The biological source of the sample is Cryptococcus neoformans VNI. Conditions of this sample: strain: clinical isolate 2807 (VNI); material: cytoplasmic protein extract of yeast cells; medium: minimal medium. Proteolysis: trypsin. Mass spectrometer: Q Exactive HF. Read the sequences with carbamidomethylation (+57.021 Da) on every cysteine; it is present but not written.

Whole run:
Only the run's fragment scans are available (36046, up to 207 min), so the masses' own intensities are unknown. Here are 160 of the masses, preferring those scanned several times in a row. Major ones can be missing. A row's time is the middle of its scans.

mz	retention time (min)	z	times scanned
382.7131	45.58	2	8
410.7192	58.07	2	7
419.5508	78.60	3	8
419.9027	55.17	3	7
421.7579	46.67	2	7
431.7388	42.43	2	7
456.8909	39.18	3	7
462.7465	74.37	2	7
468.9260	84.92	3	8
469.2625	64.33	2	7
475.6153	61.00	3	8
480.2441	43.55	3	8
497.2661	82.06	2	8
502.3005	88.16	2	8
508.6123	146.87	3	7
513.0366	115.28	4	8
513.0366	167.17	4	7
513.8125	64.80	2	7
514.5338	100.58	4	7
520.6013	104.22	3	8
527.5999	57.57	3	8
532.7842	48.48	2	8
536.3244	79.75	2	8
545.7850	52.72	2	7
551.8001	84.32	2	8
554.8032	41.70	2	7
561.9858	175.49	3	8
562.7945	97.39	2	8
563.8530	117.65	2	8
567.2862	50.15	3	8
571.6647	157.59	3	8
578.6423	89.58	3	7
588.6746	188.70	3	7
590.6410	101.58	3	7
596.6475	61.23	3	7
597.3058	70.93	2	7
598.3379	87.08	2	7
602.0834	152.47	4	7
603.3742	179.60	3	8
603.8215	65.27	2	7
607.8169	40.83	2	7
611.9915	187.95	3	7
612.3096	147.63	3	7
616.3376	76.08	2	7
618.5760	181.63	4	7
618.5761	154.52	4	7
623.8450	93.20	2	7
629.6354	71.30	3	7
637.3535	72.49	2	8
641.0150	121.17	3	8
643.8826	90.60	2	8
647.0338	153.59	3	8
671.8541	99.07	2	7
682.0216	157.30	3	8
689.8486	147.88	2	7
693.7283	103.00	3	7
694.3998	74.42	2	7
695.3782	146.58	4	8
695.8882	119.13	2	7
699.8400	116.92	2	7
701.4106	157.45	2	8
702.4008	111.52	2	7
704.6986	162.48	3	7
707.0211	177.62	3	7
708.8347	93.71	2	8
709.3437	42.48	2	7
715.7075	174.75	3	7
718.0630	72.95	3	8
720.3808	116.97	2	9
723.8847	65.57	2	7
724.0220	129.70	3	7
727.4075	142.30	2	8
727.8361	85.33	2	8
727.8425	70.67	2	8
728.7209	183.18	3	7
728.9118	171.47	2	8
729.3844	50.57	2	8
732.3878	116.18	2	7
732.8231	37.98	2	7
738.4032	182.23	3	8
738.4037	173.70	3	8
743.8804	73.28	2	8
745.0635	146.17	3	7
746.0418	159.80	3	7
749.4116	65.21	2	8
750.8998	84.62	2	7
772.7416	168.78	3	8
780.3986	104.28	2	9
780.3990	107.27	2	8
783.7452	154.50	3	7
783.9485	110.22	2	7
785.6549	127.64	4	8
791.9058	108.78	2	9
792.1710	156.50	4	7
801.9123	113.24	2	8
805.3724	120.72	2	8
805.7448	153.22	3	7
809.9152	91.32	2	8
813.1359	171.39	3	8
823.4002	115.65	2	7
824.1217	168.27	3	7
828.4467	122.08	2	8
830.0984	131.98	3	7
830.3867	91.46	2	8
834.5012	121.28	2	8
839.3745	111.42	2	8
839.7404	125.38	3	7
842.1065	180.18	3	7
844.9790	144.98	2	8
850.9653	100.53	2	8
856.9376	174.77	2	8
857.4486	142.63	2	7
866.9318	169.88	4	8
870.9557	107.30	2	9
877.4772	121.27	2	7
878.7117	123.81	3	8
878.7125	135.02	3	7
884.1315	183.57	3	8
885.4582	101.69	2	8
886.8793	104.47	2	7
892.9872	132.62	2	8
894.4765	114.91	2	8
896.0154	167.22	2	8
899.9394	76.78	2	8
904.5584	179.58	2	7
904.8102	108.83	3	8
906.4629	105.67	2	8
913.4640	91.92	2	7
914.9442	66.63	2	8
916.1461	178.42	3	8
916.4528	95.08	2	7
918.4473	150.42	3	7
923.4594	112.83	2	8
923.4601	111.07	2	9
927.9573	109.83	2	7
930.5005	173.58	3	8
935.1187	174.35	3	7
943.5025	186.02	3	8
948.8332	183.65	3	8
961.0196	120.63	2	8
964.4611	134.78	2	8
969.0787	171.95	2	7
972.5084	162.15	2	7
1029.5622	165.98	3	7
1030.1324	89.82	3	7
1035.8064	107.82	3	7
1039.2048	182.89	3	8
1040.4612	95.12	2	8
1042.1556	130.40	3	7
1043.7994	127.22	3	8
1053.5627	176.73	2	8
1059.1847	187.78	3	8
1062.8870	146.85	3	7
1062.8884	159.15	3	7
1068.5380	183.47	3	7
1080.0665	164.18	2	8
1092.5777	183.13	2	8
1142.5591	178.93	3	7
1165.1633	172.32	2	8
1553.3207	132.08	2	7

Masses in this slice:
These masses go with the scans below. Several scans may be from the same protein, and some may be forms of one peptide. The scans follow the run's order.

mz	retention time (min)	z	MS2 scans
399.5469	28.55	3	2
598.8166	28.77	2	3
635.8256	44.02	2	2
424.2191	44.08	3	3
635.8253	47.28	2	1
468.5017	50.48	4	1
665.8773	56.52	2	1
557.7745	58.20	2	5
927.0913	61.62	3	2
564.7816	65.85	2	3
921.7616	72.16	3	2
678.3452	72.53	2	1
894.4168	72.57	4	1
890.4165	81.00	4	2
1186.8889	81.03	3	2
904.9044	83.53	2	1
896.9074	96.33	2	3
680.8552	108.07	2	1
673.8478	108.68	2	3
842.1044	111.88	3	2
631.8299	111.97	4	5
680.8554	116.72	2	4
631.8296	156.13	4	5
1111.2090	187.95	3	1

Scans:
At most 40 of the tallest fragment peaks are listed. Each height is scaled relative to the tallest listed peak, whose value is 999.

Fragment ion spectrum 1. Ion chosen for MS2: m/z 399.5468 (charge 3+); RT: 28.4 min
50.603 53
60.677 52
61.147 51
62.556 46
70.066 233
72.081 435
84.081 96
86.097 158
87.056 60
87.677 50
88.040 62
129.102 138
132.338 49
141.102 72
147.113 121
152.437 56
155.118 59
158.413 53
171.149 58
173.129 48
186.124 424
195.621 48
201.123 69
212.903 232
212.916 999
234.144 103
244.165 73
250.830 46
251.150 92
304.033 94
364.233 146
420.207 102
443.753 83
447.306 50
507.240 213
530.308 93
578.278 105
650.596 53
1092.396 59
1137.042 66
What each peak is: y_1 147.113; y_2 234.144; y_4 420.207; y_5 507.240; y_6 578.278; b_2 251.150; b_3 364.233; y_1-H2O 129.102; b_5-H2O 530.308; immonium P 70.066; immonium K-NH3 84.081; immonium L/I 86.097
Likeliest peptide: HLIPSAASGESK, 0.99

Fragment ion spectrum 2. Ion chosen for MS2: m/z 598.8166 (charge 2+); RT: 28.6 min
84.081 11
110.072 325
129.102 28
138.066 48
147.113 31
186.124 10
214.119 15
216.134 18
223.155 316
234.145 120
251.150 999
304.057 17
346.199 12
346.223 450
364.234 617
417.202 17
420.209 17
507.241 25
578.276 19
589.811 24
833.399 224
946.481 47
Same neutral mass as scan 1, in a different charge state and at about the same time. Recurring here: that scan's b_2, b_3, y_1, y_2, y_4, y_5 and y_6.
What each peak is: y_1 147.113; y_2 234.145; y_4 420.209; y_5 507.241; y_6 578.276; y_9 833.399; y_9^2+ 417.202; y_10 946.481; b_2 251.150; b_3 364.234; y_1-H2O 129.102; y_2-H2O 216.134; b_3-H2O 346.223; a_2 223.155; precursor-H2O^2+ 589.811; immonium K-NH3 84.081; immonium H 110.072
Likeliest peptide: HLIPSAASGESK, 0.99

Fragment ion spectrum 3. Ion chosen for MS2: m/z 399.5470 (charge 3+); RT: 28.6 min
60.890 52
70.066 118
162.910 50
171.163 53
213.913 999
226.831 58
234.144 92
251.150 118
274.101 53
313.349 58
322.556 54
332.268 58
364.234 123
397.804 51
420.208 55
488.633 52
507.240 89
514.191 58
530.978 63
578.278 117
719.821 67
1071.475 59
The same neutral mass as scan 2, at another charge and at about the same time. The peaks in common include scan 2's b_2, b_3, y_2, y_4, y_5 and y_6.
What each peak is: y_2 234.144; y_4 420.208; y_5 507.240; y_6 578.278; b_2 251.150; b_3 364.234; internal SGE 274.101; immonium P 70.066
Likeliest peptide: HLIPSAASGESK, 0.99

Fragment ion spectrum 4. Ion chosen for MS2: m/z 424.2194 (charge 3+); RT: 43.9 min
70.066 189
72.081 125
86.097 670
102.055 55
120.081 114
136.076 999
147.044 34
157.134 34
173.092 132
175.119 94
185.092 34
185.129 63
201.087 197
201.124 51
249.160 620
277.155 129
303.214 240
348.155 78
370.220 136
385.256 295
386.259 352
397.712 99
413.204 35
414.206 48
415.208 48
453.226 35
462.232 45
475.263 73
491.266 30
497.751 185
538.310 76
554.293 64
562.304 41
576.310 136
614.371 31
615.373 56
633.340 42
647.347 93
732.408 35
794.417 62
What each peak is: y_1 175.119; y_2 303.214; y_4 475.263; y_5 576.310; y_6 647.347; y_7 794.417; y_7^2+ 397.712; y_8^2+ 462.232; y_9^2+ 497.751; y_10^2+ 554.293; b_2 277.155; y_8-H2O^2+ 453.226; a_2 249.160; internal LA-CO 157.134; internal AT 173.092; internal LA 185.129; internal AE 201.087; internal AEF 348.155; immonium L/I 86.097; immonium E 102.055; immonium F 120.081; immonium Y 136.076
Likeliest peptide: YLAEFATGDKR, 0.99

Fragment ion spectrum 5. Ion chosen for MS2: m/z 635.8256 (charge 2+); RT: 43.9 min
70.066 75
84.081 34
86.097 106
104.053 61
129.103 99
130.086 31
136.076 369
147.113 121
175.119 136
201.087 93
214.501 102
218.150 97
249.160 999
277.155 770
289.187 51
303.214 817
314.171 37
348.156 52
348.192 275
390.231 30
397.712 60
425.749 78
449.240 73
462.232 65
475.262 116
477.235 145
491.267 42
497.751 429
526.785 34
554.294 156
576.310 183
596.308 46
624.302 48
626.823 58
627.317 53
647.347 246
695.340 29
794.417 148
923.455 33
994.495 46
Same neutral mass as scan 4, in a different charge state and at about the same time. Recurring here: that scan's y_4, y_5, y_6, y_7, y_7^2+, y_8^2+, y_9^2+ and y_10^2+.
What each peak is: y_1 175.119; y_2 303.214; y_4 475.262; y_5 576.310; y_6 647.347; y_7 794.417; y_7^2+ 397.712; y_8 923.455; y_8^2+ 462.232; y_9 994.495; y_9^2+ 497.751; y_10^2+ 554.294; b_2 277.155; b_3 348.192; b_4 477.235; b_5 624.302; b_6 695.340; a_2 249.160; a_4 449.240; a_5 596.308; precursor-H2O^2+ 626.823; precursor-NH3^2+ 627.317; internal AE 201.087; internal LAE 314.171; internal AEF 348.156; immonium K-NH3 84.081; immonium L/I 86.097; immonium Y 136.076
Likeliest peptide: YLAEFATGDKR, 0.99

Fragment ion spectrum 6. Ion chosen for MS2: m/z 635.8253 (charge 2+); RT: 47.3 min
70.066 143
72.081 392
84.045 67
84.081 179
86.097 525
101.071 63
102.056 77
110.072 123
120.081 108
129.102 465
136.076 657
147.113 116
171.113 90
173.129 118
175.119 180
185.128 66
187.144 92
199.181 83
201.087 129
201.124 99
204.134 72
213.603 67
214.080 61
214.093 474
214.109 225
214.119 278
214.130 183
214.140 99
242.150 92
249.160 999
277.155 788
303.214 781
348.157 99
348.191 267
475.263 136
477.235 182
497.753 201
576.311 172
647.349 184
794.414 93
The same neutral mass as scan 4, at another charge, but 3 min later. The peaks in common include scan 4's b_2, y_1, y_2, y_4, y_5, y_6, y_7 and y_9^2+.
What each peak is: y_1 175.119; y_2 303.214; y_4 475.263; y_5 576.311; y_6 647.349; y_7 794.414; y_9^2+ 497.753; b_2 277.155; b_3 348.191; b_4 477.235; a_2 249.160; internal LA 185.128; internal AE 201.087; internal AEF 348.157; immonium E-H2O 84.045; immonium K-NH3 84.081; immonium L/I 86.097; immonium E 102.056; immonium F 120.081; immonium Y 136.076
Likeliest peptide: YLAEFATGDKR, 0.99

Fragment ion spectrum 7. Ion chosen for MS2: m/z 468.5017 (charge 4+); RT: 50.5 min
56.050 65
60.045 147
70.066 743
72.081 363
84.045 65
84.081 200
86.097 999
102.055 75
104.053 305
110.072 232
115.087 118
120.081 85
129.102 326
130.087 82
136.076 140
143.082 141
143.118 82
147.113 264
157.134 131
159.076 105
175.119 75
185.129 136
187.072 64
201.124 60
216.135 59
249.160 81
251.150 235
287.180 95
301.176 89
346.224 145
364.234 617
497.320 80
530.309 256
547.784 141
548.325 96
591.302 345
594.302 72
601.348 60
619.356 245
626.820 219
Against scan 2, the neutral mass is about 674.36 Da heavier. Shared peaks include that scan's b_2, b_3 and y_1.
What each peak is: y_1 147.113; y_4 594.302; y_9^2+ 547.784; y_10^2+ 591.302; y_11^2+ 626.820; b_2 251.150; b_3 364.234; b_6 619.356; y_1-H2O 129.102; y_1-NH3 130.087; b_3-H2O 346.224; b_5-H2O 530.309; b_6-H2O 601.348; b_6-H2O^2+ 301.176; internal AA-CO 115.087; internal AA 143.082; internal SA 159.076; internal GE 187.072; internal SK 216.135; immonium S 60.045; immonium P 70.066; immonium V 72.081; immonium E-H2O 84.045; immonium K-NH3 84.081; immonium L/I 86.097; immonium E 102.055; immonium H 110.072; immonium F 120.081; immonium Y 136.076
Likeliest peptide: HLIPSAASGESKVFYHK, 0.99

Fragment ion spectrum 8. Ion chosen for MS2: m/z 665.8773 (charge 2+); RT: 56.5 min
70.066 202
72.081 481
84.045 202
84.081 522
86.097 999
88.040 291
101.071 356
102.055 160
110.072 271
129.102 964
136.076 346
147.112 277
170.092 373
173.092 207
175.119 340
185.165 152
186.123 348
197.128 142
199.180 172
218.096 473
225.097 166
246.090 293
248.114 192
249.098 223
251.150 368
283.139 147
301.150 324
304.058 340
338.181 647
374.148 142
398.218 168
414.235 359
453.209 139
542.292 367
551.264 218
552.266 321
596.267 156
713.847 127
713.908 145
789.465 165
What each peak is: y_1 175.119; y_6 789.465; b_2 186.123; b_3 301.150; b_4 414.235; b_6 542.292; b_3-H2O 283.139; immonium P 70.066; immonium Q-NH3 84.045; immonium K-NH3 84.081; immonium L/I 86.097; immonium D 88.040; immonium Q 101.071; immonium Y 136.076
Likeliest peptide: KGDIGAPLYLQR, 0.90

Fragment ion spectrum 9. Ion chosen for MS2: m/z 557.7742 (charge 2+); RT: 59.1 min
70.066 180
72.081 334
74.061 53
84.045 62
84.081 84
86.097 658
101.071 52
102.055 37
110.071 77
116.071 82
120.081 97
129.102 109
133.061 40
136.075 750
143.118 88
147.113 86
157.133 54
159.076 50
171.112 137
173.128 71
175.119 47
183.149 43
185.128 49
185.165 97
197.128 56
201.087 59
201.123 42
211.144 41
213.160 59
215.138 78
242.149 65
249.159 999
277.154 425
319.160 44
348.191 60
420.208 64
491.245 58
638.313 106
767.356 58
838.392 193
Compared with scan 6, this peptide measures about 156.10 Da lighter. Shared peaks include that scan's b_2 and b_3. Shifted by that mass: scan 6's y_2 to 147.113 (y_1 here), y_4 to 319.160 (y_3 here), y_5 to 420.208 (y_4 here), y_6 to 491.245 (y_5 here), y_7 to 638.313 (y_6 here).
What each peak is: y_1 147.113; y_3 319.160; y_4 420.208; y_5 491.245; y_6 638.313; y_7 767.356; y_8 838.392; b_2 277.154; b_3 348.191; y_1-H2O 129.102; a_2 249.159; internal LA-CO 157.133; internal TG 159.076; internal LA 185.128; internal AE 201.087; immonium T 74.061; immonium E-H2O 84.045; immonium K-NH3 84.081; immonium L/I 86.097; immonium E 102.055; immonium F 120.081; immonium Y 136.075
Likeliest peptide: YLAEFATGDK, 0.99

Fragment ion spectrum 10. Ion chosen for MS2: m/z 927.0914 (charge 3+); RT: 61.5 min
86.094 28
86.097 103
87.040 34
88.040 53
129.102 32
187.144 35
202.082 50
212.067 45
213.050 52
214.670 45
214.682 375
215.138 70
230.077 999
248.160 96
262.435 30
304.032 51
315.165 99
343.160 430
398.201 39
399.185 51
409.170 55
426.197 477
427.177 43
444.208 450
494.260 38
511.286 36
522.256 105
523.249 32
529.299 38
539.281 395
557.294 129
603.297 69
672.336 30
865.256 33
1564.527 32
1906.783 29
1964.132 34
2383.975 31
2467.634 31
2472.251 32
What each peak is: y_2 248.160; y_5 603.297; y_11^2+ 672.336; b_2 230.077; b_3 343.160; b_4 444.208; b_5 557.294; y_1-H2O 129.102; b_2-H2O 212.067; b_2-NH3 213.050; b_4-H2O 426.197; b_4-NH3 427.177; b_5-H2O 539.281; a_1 88.040; a_2 202.082; a_3 315.165; a_5 529.299; internal LT-CO 187.144; internal LT 215.138; immonium L/I 86.097
Likeliest peptide: DNLTLWTSDM(ox)NEPEKEEKPEETK, 0.90

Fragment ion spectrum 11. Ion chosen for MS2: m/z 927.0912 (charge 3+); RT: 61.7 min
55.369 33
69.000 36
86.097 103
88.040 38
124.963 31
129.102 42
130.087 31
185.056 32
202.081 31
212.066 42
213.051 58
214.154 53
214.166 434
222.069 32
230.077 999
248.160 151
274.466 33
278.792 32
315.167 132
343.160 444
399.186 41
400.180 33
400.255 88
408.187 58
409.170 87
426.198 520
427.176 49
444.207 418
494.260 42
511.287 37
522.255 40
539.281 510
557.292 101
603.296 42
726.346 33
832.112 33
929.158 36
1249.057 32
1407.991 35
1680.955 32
Same precursor as scan 10 and at about the same time. Recurring here: that scan's b_2, b_3, b_4, b_5, y_2 and y_5.
What each peak is: y_2 248.160; y_5 603.296; b_2 230.077; b_3 343.160; b_4 444.207; b_5 557.292; y_1-H2O 129.102; y_1-NH3 130.087; b_2-H2O 212.066; b_2-NH3 213.051; b_4-H2O 426.198; b_5-H2O 539.281; b_6-NH3 726.346; a_1 88.040; a_2 202.081; a_3 315.167; immonium L/I 86.097
Likeliest peptide: DNLTLWTSDM(ox)NEPEKEEKPEETK, 0.90

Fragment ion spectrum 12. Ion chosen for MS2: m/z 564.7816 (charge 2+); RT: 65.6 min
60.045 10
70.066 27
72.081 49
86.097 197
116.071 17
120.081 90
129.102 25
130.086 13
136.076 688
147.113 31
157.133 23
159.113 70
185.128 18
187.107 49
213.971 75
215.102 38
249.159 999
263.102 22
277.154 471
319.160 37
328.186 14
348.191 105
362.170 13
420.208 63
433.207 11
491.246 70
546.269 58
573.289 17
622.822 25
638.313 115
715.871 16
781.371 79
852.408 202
Against scan 9, this peptide measures about 14.01 Da heavier. The peaks in common include that scan's b_2, b_3, y_1, y_3 and y_4. Shifted by that mass: that scan's y_7 to 781.371, y_8 to 852.408.
What each peak is: y_1 147.113; y_3 319.160; y_4 420.208; y_7 781.371; y_8 852.408; b_2 277.154; b_3 348.191; b_4 491.246; b_5 638.313; y_1-H2O 129.102; y_1-NH3 130.086; a_2 249.159; internal LA-CO 157.133; internal LA 185.128; internal AE(me)-CO 187.107; internal AE(me) 215.102; internal LAE(me) 328.186; internal AE(me)F 362.170; internal AE(me)FA 433.207; immonium L/I 86.097; immonium F 120.081; immonium Y 136.076
Likeliest peptide: YLAE(me)FATGDK, 0.90

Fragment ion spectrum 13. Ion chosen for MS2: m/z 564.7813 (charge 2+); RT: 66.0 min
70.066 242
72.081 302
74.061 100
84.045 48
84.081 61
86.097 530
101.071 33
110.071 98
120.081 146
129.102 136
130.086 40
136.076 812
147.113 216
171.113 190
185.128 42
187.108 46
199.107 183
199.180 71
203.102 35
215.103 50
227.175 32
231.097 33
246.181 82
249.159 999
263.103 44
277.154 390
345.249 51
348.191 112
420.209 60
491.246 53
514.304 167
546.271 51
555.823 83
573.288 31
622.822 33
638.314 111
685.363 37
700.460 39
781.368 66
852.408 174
The same precursor as scan 12 and at about the same time. Recurring here: that scan's b_2, b_3, b_4, b_5, y_1, y_4, y_7 and y_8.
What each peak is: y_1 147.113; y_4 420.209; y_7 781.368; y_8 852.408; b_2 277.154; b_3 348.191; b_4 491.246; b_5 638.314; y_1-H2O 129.102; y_1-NH3 130.086; a_2 249.159; internal LA 185.128; internal AE(me)-CO 187.108; internal AE(me) 215.103; immonium T 74.061; immonium K-NH3 84.081; immonium L/I 86.097; immonium F 120.081; immonium Y 136.076
Likeliest peptide: YLAE(me)FATGDK, 0.90

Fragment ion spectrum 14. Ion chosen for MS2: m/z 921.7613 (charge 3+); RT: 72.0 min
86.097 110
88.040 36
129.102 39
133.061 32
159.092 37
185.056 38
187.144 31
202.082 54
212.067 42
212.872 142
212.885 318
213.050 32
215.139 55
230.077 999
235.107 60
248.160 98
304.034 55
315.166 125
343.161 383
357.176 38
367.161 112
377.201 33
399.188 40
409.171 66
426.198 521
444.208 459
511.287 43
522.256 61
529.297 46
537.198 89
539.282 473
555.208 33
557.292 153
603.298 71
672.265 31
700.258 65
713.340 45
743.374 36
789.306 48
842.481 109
Against scan 11, this peptide measures about 15.99 Da lighter. Shared peaks include scan 11's b_2, b_3, b_4, b_5, y_2 and y_5.
What each peak is: y_2 248.160; y_3 377.201; y_5 603.298; b_2 230.077; b_3 343.161; b_4 444.208; b_5 557.292; b_6 743.374; y_1-H2O 129.102; b_2-H2O 212.067; b_2-NH3 213.050; b_4-H2O 426.198; b_5-H2O 539.282; a_1 88.040; a_2 202.082; a_3 315.166; a_5 529.297; internal LT-CO 187.144; internal LT 215.139; immonium L/I 86.097; immonium W 159.092
Likeliest peptide: DNLTLWTSDMNEPEKEEKPEETK, 0.90

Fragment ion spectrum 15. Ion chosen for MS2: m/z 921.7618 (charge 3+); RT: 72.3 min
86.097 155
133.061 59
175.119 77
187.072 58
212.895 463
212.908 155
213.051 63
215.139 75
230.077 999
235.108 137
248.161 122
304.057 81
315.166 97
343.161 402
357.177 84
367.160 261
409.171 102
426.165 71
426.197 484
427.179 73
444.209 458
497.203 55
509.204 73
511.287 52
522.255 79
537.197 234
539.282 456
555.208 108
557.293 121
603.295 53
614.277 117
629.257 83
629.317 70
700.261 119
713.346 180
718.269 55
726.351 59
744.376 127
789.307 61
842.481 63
The same precursor as scan 14 and at about the same time. The peaks in common include scan 14's b_2, b_3, b_4, b_5, y_2 and y_5.
What each peak is: y_2 248.161; y_5 603.295; b_2 230.077; b_3 343.161; b_4 444.209; b_5 557.293; b_2-NH3 213.051; b_4-H2O 426.197; b_4-NH3 427.179; b_5-H2O 539.282; b_6-NH3 726.351; a_3 315.166; internal LT 215.139; immonium L/I 86.097
Likeliest peptide: DNLTLWTSDMNEPEKEEKPEETK, 0.90

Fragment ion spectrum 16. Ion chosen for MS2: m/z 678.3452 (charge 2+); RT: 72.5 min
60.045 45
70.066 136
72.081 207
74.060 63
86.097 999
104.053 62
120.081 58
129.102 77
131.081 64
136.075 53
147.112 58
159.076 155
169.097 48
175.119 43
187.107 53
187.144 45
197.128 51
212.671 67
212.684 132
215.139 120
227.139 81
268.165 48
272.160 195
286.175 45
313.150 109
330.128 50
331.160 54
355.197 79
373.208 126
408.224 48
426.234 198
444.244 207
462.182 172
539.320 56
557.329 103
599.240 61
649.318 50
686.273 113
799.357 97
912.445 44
What each peak is: y_5 462.182; y_6 599.240; y_7 686.273; y_8 799.357; y_9 912.445; b_2 159.076; b_3 272.160; b_4 373.208; b_5 444.244; b_6 557.329; b_4-H2O 355.197; b_5-H2O 426.234; b_6-H2O 539.320; a_1 60.045; a_2 131.081; internal IT-CO 187.144; internal IT-H2O 197.128; internal IT 215.139; internal AIT-H2O 268.165; internal AIT 286.175; immonium P 70.066; immonium T 74.060; immonium L/I 86.097
Likeliest peptide: SAITAIISHPDGSS, 0.99

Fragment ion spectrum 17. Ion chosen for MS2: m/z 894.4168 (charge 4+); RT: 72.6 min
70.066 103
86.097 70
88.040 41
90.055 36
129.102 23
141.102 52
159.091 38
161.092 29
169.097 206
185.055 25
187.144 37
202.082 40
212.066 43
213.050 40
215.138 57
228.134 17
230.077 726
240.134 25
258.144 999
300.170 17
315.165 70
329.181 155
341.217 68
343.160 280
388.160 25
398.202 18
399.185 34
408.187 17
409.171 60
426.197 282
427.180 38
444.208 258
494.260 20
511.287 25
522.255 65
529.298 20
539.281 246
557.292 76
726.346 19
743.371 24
Compared with scan 10, this peptide measures about 795.39 Da heavier. Shared peaks include that scan's b_2, b_3, b_4 and b_5.
What each peak is: y_1 90.055; y_2 161.092; y_3 258.144; y_4 329.181; b_2 230.077; b_3 343.160; b_4 444.208; b_5 557.292; b_6 743.371; y_3-H2O 240.134; b_2-H2O 212.066; b_2-NH3 213.050; b_4-H2O 426.197; b_4-NH3 427.180; b_5-H2O 539.281; b_6-NH3 726.346; a_1 88.040; a_2 202.082; a_3 315.165; a_5 529.298; internal AP-CO 141.102; internal AP 169.097; internal LT-CO 187.144; internal LT 215.138; internal NL 228.134; internal LW 300.170; immonium P 70.066; immonium L/I 86.097; immonium W 159.091
Likeliest peptide: DNLTLWTSDM(ox)NEPEKEEKPEETKQEEVAPAA, 0.90

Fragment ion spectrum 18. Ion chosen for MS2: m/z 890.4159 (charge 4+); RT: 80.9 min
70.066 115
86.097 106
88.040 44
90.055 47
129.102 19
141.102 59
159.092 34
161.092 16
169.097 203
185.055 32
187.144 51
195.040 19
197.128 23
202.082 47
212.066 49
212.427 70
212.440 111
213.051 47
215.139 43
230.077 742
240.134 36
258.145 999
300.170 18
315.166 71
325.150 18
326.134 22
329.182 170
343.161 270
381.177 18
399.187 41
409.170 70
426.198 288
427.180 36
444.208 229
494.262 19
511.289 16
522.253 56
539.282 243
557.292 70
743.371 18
Against scan 17, this peptide measures about 16.00 Da lighter. The peaks in common include scan 17's b_3, b_4, b_5, b_6, y_1, y_2, y_3 and y_4.
What each peak is: y_1 90.055; y_2 161.092; y_3 258.145; y_4 329.182; b_2 230.077; b_3 343.161; b_4 444.208; b_5 557.292; b_6 743.371; y_3-H2O 240.134; b_2-H2O 212.066; b_2-NH3 213.051; b_3-H2O 325.150; b_3-NH3 326.134; b_4-H2O 426.198; b_4-NH3 427.180; b_5-H2O 539.282; a_1 88.040; a_2 202.082; a_3 315.166; internal AP-CO 141.102; internal AP 169.097; internal LT-CO 187.144; internal LT-H2O 197.128; internal LT 215.139; internal LW 300.170; immonium P 70.066; immonium L/I 86.097; immonium W 159.092
Likeliest peptide: DNLTLWTSDMNEPEKEEKPEETKQEEVAPAA, 0.90

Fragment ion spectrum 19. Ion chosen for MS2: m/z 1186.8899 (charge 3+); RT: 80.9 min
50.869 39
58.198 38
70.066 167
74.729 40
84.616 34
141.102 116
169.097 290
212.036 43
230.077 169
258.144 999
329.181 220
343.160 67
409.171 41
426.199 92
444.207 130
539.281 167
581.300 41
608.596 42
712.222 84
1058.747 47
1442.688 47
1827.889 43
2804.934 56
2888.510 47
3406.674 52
The same neutral mass as scan 18, in a different charge state and at about the same time. Shared peaks include scan 18's b_2, b_3, b_4, y_3 and y_4.
What each peak is: y_3 258.144; y_4 329.181; b_2 230.077; b_3 343.160; b_4 444.207; b_4-H2O 426.199; b_5-H2O 539.281; internal AP-CO 141.102; internal AP 169.097; immonium P 70.066
Likeliest peptide: DNLTLWTSDMNEPEKEEKPEETKQEEVAPAA, 0.60

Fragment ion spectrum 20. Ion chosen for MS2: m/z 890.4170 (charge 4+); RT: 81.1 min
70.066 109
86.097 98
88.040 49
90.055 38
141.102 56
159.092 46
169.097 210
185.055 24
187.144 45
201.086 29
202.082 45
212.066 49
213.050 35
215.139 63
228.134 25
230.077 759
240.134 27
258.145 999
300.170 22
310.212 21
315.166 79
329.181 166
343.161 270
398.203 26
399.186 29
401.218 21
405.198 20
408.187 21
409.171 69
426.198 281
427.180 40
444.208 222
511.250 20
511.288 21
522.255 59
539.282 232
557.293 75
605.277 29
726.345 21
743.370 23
The same precursor as scan 18 and at about the same time. Shared peaks include scan 18's b_2, b_3, b_4, b_5, b_6, y_1, y_3 and y_4.
What each peak is: y_1 90.055; y_3 258.145; y_4 329.181; b_2 230.077; b_3 343.161; b_4 444.208; b_5 557.293; b_6 743.370; y_3-H2O 240.134; b_2-H2O 212.066; b_2-NH3 213.050; b_4-H2O 426.198; b_4-NH3 427.180; b_5-H2O 539.282; b_6-NH3 726.345; a_1 88.040; a_2 202.082; a_3 315.166; internal AP-CO 141.102; internal AP 169.097; internal LT-CO 187.144; internal LT 215.139; internal NL 228.134; internal LW 300.170; internal TLW 401.218; immonium P 70.066; immonium L/I 86.097; immonium W 159.092
Likeliest peptide: DNLTLWTSDMNEPEKEEKPEETKQEEVAPAA, 0.90

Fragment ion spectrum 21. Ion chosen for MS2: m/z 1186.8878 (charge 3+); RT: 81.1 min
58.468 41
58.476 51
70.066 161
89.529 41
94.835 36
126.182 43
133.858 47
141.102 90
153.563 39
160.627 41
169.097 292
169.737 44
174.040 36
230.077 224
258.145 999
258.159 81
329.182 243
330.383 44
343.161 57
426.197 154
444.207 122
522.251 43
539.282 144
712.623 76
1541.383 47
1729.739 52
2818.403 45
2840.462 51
The same neutral mass as scan 20, at another charge and at about the same time. Shared peaks include scan 20's b_2, b_3, b_4, y_3 and y_4.
What each peak is: y_3 258.145; y_4 329.182; b_2 230.077; b_3 343.161; b_4 444.207; b_4-H2O 426.197; b_5-H2O 539.282; internal AP-CO 141.102; internal AP 169.097; immonium P 70.066
Likeliest peptide: DNLTLWTSDMNEPEKEEKPEETKQEEVAPAA, 0.60

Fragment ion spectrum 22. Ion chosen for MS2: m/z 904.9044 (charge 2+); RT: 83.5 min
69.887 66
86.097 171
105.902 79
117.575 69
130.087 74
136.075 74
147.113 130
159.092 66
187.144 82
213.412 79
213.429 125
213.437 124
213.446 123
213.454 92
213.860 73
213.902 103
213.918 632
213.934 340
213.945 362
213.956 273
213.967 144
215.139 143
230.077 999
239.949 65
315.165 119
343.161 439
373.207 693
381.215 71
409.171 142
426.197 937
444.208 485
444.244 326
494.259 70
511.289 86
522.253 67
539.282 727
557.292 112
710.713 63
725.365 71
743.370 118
Against scan 11, this peptide measures about 970.46 Da lighter. Shared peaks include that scan's b_2, b_3, b_4 and b_5.
What each peak is: y_1 147.113; y_3 373.207; b_2 230.077; b_3 343.161; b_4 444.208; b_5 557.292; b_6 743.370; y_1-NH3 130.087; b_4-H2O 426.197; b_5-H2O 539.282; b_6-H2O 725.365; a_3 315.165; internal LT-CO 187.144; internal LT 215.139; immonium L/I 86.097; immonium W 159.092
Likeliest peptide: DNLTLWTSDM(ox)NEPEK, 0.99

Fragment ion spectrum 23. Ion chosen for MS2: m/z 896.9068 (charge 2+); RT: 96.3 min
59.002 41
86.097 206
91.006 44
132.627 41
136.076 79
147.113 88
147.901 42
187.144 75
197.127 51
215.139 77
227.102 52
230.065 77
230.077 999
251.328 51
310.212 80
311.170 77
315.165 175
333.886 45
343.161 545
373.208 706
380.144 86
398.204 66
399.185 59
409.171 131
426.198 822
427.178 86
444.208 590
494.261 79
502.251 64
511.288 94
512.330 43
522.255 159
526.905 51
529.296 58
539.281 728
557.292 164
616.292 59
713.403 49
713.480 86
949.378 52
Against scan 22, this peptide measures about 16.00 Da lighter. The peaks in common include that scan's b_2, b_3, b_4, b_5, y_1 and y_3.
What each peak is: y_1 147.113; y_3 373.208; y_4 502.251; y_5 616.292; b_2 230.077; b_3 343.161; b_4 444.208; b_5 557.292; b_4-H2O 426.198; b_4-NH3 427.178; b_5-H2O 539.281; a_3 315.165; a_5 529.296; internal LT-CO 187.144; internal LT-H2O 197.127; internal LT 215.139; internal EP 227.102; immonium L/I 86.097
Likeliest peptide: DNLTLWTSDMNEPEK, 0.99

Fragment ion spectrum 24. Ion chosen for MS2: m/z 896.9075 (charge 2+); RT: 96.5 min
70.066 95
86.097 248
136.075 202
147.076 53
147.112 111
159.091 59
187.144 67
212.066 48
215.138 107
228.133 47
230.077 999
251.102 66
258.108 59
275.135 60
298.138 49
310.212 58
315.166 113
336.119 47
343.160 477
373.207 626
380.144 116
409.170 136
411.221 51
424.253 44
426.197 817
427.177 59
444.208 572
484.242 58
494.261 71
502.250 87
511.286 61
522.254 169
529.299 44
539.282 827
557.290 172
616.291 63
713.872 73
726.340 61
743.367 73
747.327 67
The same precursor as scan 23 and at about the same time. Recurring here: that scan's b_2, b_3, b_4, b_5, y_1, y_3, y_4 and y_5.
What each peak is: y_1 147.112; y_3 373.207; y_4 502.250; y_5 616.291; y_6 747.327; b_2 230.077; b_3 343.160; b_4 444.208; b_5 557.290; b_6 743.367; y_4-H2O 484.242; b_2-H2O 212.066; b_4-H2O 426.197; b_4-NH3 427.177; b_5-H2O 539.282; b_6-NH3 726.340; a_3 315.166; a_5 529.299; internal LT-CO 187.144; internal LT 215.138; internal NL 228.133; immonium P 70.066; immonium L/I 86.097; immonium W 159.091
Likeliest peptide: DNLTLWTSDMNEPEK, 0.99

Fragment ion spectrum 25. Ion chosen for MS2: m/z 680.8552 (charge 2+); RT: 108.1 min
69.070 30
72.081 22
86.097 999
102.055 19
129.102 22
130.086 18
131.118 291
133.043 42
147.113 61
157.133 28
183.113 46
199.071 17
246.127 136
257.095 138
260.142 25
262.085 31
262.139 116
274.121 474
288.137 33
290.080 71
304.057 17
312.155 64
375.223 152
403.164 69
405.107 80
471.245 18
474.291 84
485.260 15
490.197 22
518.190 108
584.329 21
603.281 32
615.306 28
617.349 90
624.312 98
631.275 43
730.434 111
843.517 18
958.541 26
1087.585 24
What each peak is: y_1 147.113; y_2 262.139; y_3 375.223; y_4 474.291; y_5 617.349; y_6 730.434; y_7 843.517; y_8 958.541; y_9 1087.585; y_10^2+ 624.312; b_2 274.121; b_3 403.164; b_4 518.190; b_5 631.275; y_1-H2O 129.102; y_1-NH3 130.086; y_10-H2O^2+ 615.306; a_2 246.127; a_4 490.197; a_5 603.281; internal CE-CO 262.085; internal CE 290.080; internal CED 405.107; internal EDIL 471.245; internal DILE(me) 485.260; immonium V 72.081; immonium L/I 86.097; immonium E 102.055; immonium C(cam) 133.043
Likeliest peptide: ICEDILE(me)VLDK, 0.90

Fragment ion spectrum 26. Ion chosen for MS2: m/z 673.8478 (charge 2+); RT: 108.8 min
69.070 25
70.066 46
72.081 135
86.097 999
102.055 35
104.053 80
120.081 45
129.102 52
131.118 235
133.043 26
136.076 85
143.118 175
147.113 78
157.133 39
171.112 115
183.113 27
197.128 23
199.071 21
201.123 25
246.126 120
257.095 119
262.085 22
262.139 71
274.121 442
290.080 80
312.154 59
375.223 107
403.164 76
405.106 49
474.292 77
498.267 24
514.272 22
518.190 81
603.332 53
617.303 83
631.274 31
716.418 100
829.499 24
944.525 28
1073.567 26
Relative to scan 25, the neutral mass is about 14.01 Da lighter. Shared peaks include scan 25's b_2, b_3, b_4, b_5, y_1, y_2, y_3 and y_4. Shifted by that mass: that scan's y_5 to 603.332, y_6 to 716.418, y_7 to 829.499, y_8 to 944.525, y_9 to 1073.567.
What each peak is: y_1 147.113; y_2 262.139; y_3 375.223; y_4 474.292; y_5 603.332; y_6 716.418; y_7 829.499; y_8 944.525; y_9 1073.567; y_10^2+ 617.303; b_2 274.121; b_3 403.164; b_4 518.190; b_5 631.274; y_1-H2O 129.102; a_2 246.126; internal CE-CO 262.085; internal CE 290.080; internal CED 405.106; immonium V 72.081; immonium L/I 86.097; immonium E 102.055; immonium C(cam) 133.043
Likeliest peptide: ICEDILEVLDK, 0.99

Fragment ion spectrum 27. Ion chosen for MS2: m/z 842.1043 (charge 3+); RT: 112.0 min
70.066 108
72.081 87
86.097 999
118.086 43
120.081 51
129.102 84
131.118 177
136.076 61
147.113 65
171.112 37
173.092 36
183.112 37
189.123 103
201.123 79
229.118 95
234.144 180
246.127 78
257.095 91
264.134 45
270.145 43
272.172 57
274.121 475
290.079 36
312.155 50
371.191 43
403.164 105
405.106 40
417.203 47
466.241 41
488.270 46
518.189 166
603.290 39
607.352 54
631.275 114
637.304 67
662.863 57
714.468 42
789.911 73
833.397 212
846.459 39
Relative to scan 26, this peptide measures about 1177.61 Da heavier. Recurring here: that scan's b_2, b_3, b_4, b_5 and y_1.
What each peak is: y_1 147.113; y_2 234.144; y_9 833.397; y_9^2+ 417.203; y_13^2+ 662.863; b_2 274.121; b_3 403.164; b_4 518.189; b_5 631.275; b_13^2+ 789.911; b_14^2+ 846.459; y_1-H2O 129.102; y_3-H2O^2+ 173.092; a_2 246.127; internal DI-CO 201.123; internal DI 229.118; internal CE 290.079; internal CED 405.106; immonium P 70.066; immonium V 72.081; immonium L/I 86.097
Likeliest peptide: ICEDILEVLDKHLIPSAASGESK, 0.90

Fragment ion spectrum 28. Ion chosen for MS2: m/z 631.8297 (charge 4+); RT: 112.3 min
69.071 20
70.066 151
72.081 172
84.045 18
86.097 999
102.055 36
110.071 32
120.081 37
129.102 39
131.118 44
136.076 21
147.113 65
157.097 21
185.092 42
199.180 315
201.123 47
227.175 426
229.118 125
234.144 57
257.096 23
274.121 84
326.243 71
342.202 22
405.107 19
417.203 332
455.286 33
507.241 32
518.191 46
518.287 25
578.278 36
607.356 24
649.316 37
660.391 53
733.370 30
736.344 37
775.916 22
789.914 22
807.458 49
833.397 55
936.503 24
Same neutral mass as scan 27, in a different charge state and at about the same time. Shared peaks include scan 27's b_2, b_4, b_13^2+, y_1, y_2, y_9 and y_9^2+.
What each peak is: y_1 147.113; y_2 234.144; y_5 507.241; y_6 578.278; y_7 649.316; y_8 736.344; y_9 833.397; y_9^2+ 417.203; y_15^3+ 518.287; b_2 274.121; b_4 518.191; b_12^2+ 733.370; b_13^2+ 789.914; y_1-H2O 129.102; internal PS-CO 157.097; internal PS 185.092; internal DI-CO 201.123; internal DI 229.118; internal DIL 342.202; internal CED 405.107; immonium P 70.066; immonium V 72.081; immonium E-H2O 84.045; immonium L/I 86.097; immonium E 102.055; immonium H 110.071
Likeliest peptide: ICEDILEVLDKHLIPSAASGESK, 0.99
Further peaks fit a co-eluting peptide: LLVEFGTEILK (2+, m/z 631.37): b_2 227.175; b_3 326.243; b_4 455.286; y_6 660.391; y_7 807.458; y_8 936.503

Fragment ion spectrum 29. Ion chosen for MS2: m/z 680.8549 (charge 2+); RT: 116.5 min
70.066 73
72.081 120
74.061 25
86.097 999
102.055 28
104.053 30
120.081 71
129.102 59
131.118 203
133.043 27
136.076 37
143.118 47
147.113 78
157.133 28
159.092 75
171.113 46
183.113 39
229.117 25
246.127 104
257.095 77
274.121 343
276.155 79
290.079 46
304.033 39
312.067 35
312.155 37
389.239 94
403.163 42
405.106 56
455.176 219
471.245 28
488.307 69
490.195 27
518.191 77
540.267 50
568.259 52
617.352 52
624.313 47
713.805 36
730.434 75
What each peak is: nothing assigned
Likeliest peptide: unidentified

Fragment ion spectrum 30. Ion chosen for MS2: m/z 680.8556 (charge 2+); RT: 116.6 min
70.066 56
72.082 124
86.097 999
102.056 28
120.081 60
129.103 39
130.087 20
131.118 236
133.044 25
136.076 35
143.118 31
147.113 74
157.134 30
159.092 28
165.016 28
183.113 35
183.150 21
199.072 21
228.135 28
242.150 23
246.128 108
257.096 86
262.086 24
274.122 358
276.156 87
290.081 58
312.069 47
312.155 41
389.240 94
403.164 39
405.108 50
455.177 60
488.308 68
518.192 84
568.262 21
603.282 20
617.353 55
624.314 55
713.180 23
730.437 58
What each peak is: nothing assigned
Likeliest peptide: no peptide assigned

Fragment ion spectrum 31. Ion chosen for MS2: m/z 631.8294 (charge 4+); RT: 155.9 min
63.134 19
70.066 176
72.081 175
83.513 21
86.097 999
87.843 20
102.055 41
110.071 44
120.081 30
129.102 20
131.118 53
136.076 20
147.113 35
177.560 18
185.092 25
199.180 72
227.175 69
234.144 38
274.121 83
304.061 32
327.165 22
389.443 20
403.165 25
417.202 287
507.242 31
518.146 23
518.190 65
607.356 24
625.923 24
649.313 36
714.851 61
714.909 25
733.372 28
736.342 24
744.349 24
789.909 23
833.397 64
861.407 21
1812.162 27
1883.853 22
The same precursor as scan 28, but 44 min later. Shared peaks include scan 28's b_13^2+, y_1, y_2, y_5, y_7, y_8, y_9 and y_9^2+.
What each peak is: y_1 147.113; y_2 234.144; y_5 507.242; y_7 649.313; y_8 736.342; y_9 833.397; y_9^2+ 417.202; b_2 274.121; b_3 403.165; b_4 518.190; b_6 744.349; b_12^2+ 733.372; b_13^2+ 789.909; y_1-H2O 129.102; internal PS 185.092; internal IL-CO 199.180; internal IL 227.175; internal PSAA 327.165; immonium P 70.066; immonium V 72.081; immonium L/I 86.097; immonium E 102.055; immonium H 110.071
Likeliest peptide: ICEDILEVLDKHLIPSAASGESK, 0.99

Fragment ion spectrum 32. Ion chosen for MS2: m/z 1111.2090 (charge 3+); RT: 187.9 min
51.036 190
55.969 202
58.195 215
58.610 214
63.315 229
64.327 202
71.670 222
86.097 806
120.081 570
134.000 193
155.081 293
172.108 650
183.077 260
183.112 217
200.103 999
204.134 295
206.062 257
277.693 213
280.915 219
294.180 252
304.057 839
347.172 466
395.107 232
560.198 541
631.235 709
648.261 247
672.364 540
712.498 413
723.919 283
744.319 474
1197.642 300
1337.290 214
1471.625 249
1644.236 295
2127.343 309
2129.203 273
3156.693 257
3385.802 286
What each peak is: b_2 200.103; b_3 347.172; b_6 648.261; b_2-NH3 183.077; b_5-NH3 560.198; b_6-NH3 631.235; b_7-NH3 744.319; a_2 172.108; immonium L/I 86.097; immonium F 120.081
Likeliest peptide: QAFDDAIAELDTLSEESYKDSTLIM(ox)QLLR, 0.60

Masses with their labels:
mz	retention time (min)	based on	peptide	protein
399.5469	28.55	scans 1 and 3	HLIPSAASGESK	Protein BMH2 (J9VS17)
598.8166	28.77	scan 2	HLIPSAASGESK	Protein BMH2 (J9VS17)
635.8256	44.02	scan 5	YLAEFATGDKR	Protein BMH2 (J9VS17)
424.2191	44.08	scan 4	YLAEFATGDKR	Protein BMH2 (J9VS17)
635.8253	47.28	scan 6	YLAEFATGDKR	Protein BMH2 (J9VS17)
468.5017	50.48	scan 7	HLIPSAASGESKVFYHK	Protein BMH2 (J9VS17)
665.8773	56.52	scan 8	KGDIGAPLYLQR	NAD(+) diphosphatase (J9VQS5)
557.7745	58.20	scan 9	YLAEFATGDK	Protein BMH2 (J9VS17)
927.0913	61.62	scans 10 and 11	DNLTLWTSDM(ox)NEPEKEEKPEETK	Protein BMH2 (J9VS17)
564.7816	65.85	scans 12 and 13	YLAE(me)FATGDK	Protein BMH2 (J9VS17)
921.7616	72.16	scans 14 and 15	DNLTLWTSDMNEPEKEEKPEETK	Protein BMH2 (J9VS17)
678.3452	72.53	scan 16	SAITAIISHPDGSS	NAD(+) diphosphatase (J9VQS5)
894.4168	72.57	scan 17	DNLTLWTSDM(ox)NEPEKEEKPEETKQEEVAPAA	Protein BMH2 (J9VS17)
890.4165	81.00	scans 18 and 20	DNLTLWTSDMNEPEKEEKPEETKQEEVAPAA	Protein BMH2 (J9VS17)
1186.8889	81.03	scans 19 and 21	DNLTLWTSDMNEPEKEEKPEETKQEEVAPAA (uncertain)	Protein BMH2 (J9VS17), if the peptide is right
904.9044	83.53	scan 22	DNLTLWTSDM(ox)NEPEK	Protein BMH2 (J9VS17)
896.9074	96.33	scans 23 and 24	DNLTLWTSDMNEPEK	Protein BMH2 (J9VS17)
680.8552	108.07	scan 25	ICEDILE(me)VLDK	Protein BMH2 (J9VS17)
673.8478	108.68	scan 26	ICEDILEVLDK	Protein BMH2 (J9VS17)
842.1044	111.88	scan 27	ICEDILEVLDKHLIPSAASGESK	Protein BMH2 (J9VS17)
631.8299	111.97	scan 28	ICEDILEVLDKHLIPSAASGESK	Protein BMH2 (J9VS17)
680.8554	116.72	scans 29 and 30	not assigned	-
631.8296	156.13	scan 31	ICEDILEVLDKHLIPSAASGESK	Protein BMH2 (J9VS17)
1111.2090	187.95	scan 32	QAFDDAIAELDTLSEESYKDSTLIM(ox)QLLR (uncertain)	Protein BMH2 (J9VS17), if the peptide is right

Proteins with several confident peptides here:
- Scans 1, 2, 3, 4, 5, 6, 7, 9, 10, 11, 12, 13, 14, 15, 17, 18, 20, 22, 23, 24, 25, 26, 27, 28 and 31: 9 peptides of Protein BMH2 (CNAG_05235, J9VS17). These scans cover residues 96-123, 131-141 and 226-256 of its 256 residues. Scans 19, 21 and 32 may belong here too.
- Scans 8 and 16: 2 peptides of NAD(+) diphosphatase (CNAG_03396, J9VQS5). These scans cover residues 110-121 and 390-403 of its 474 residues.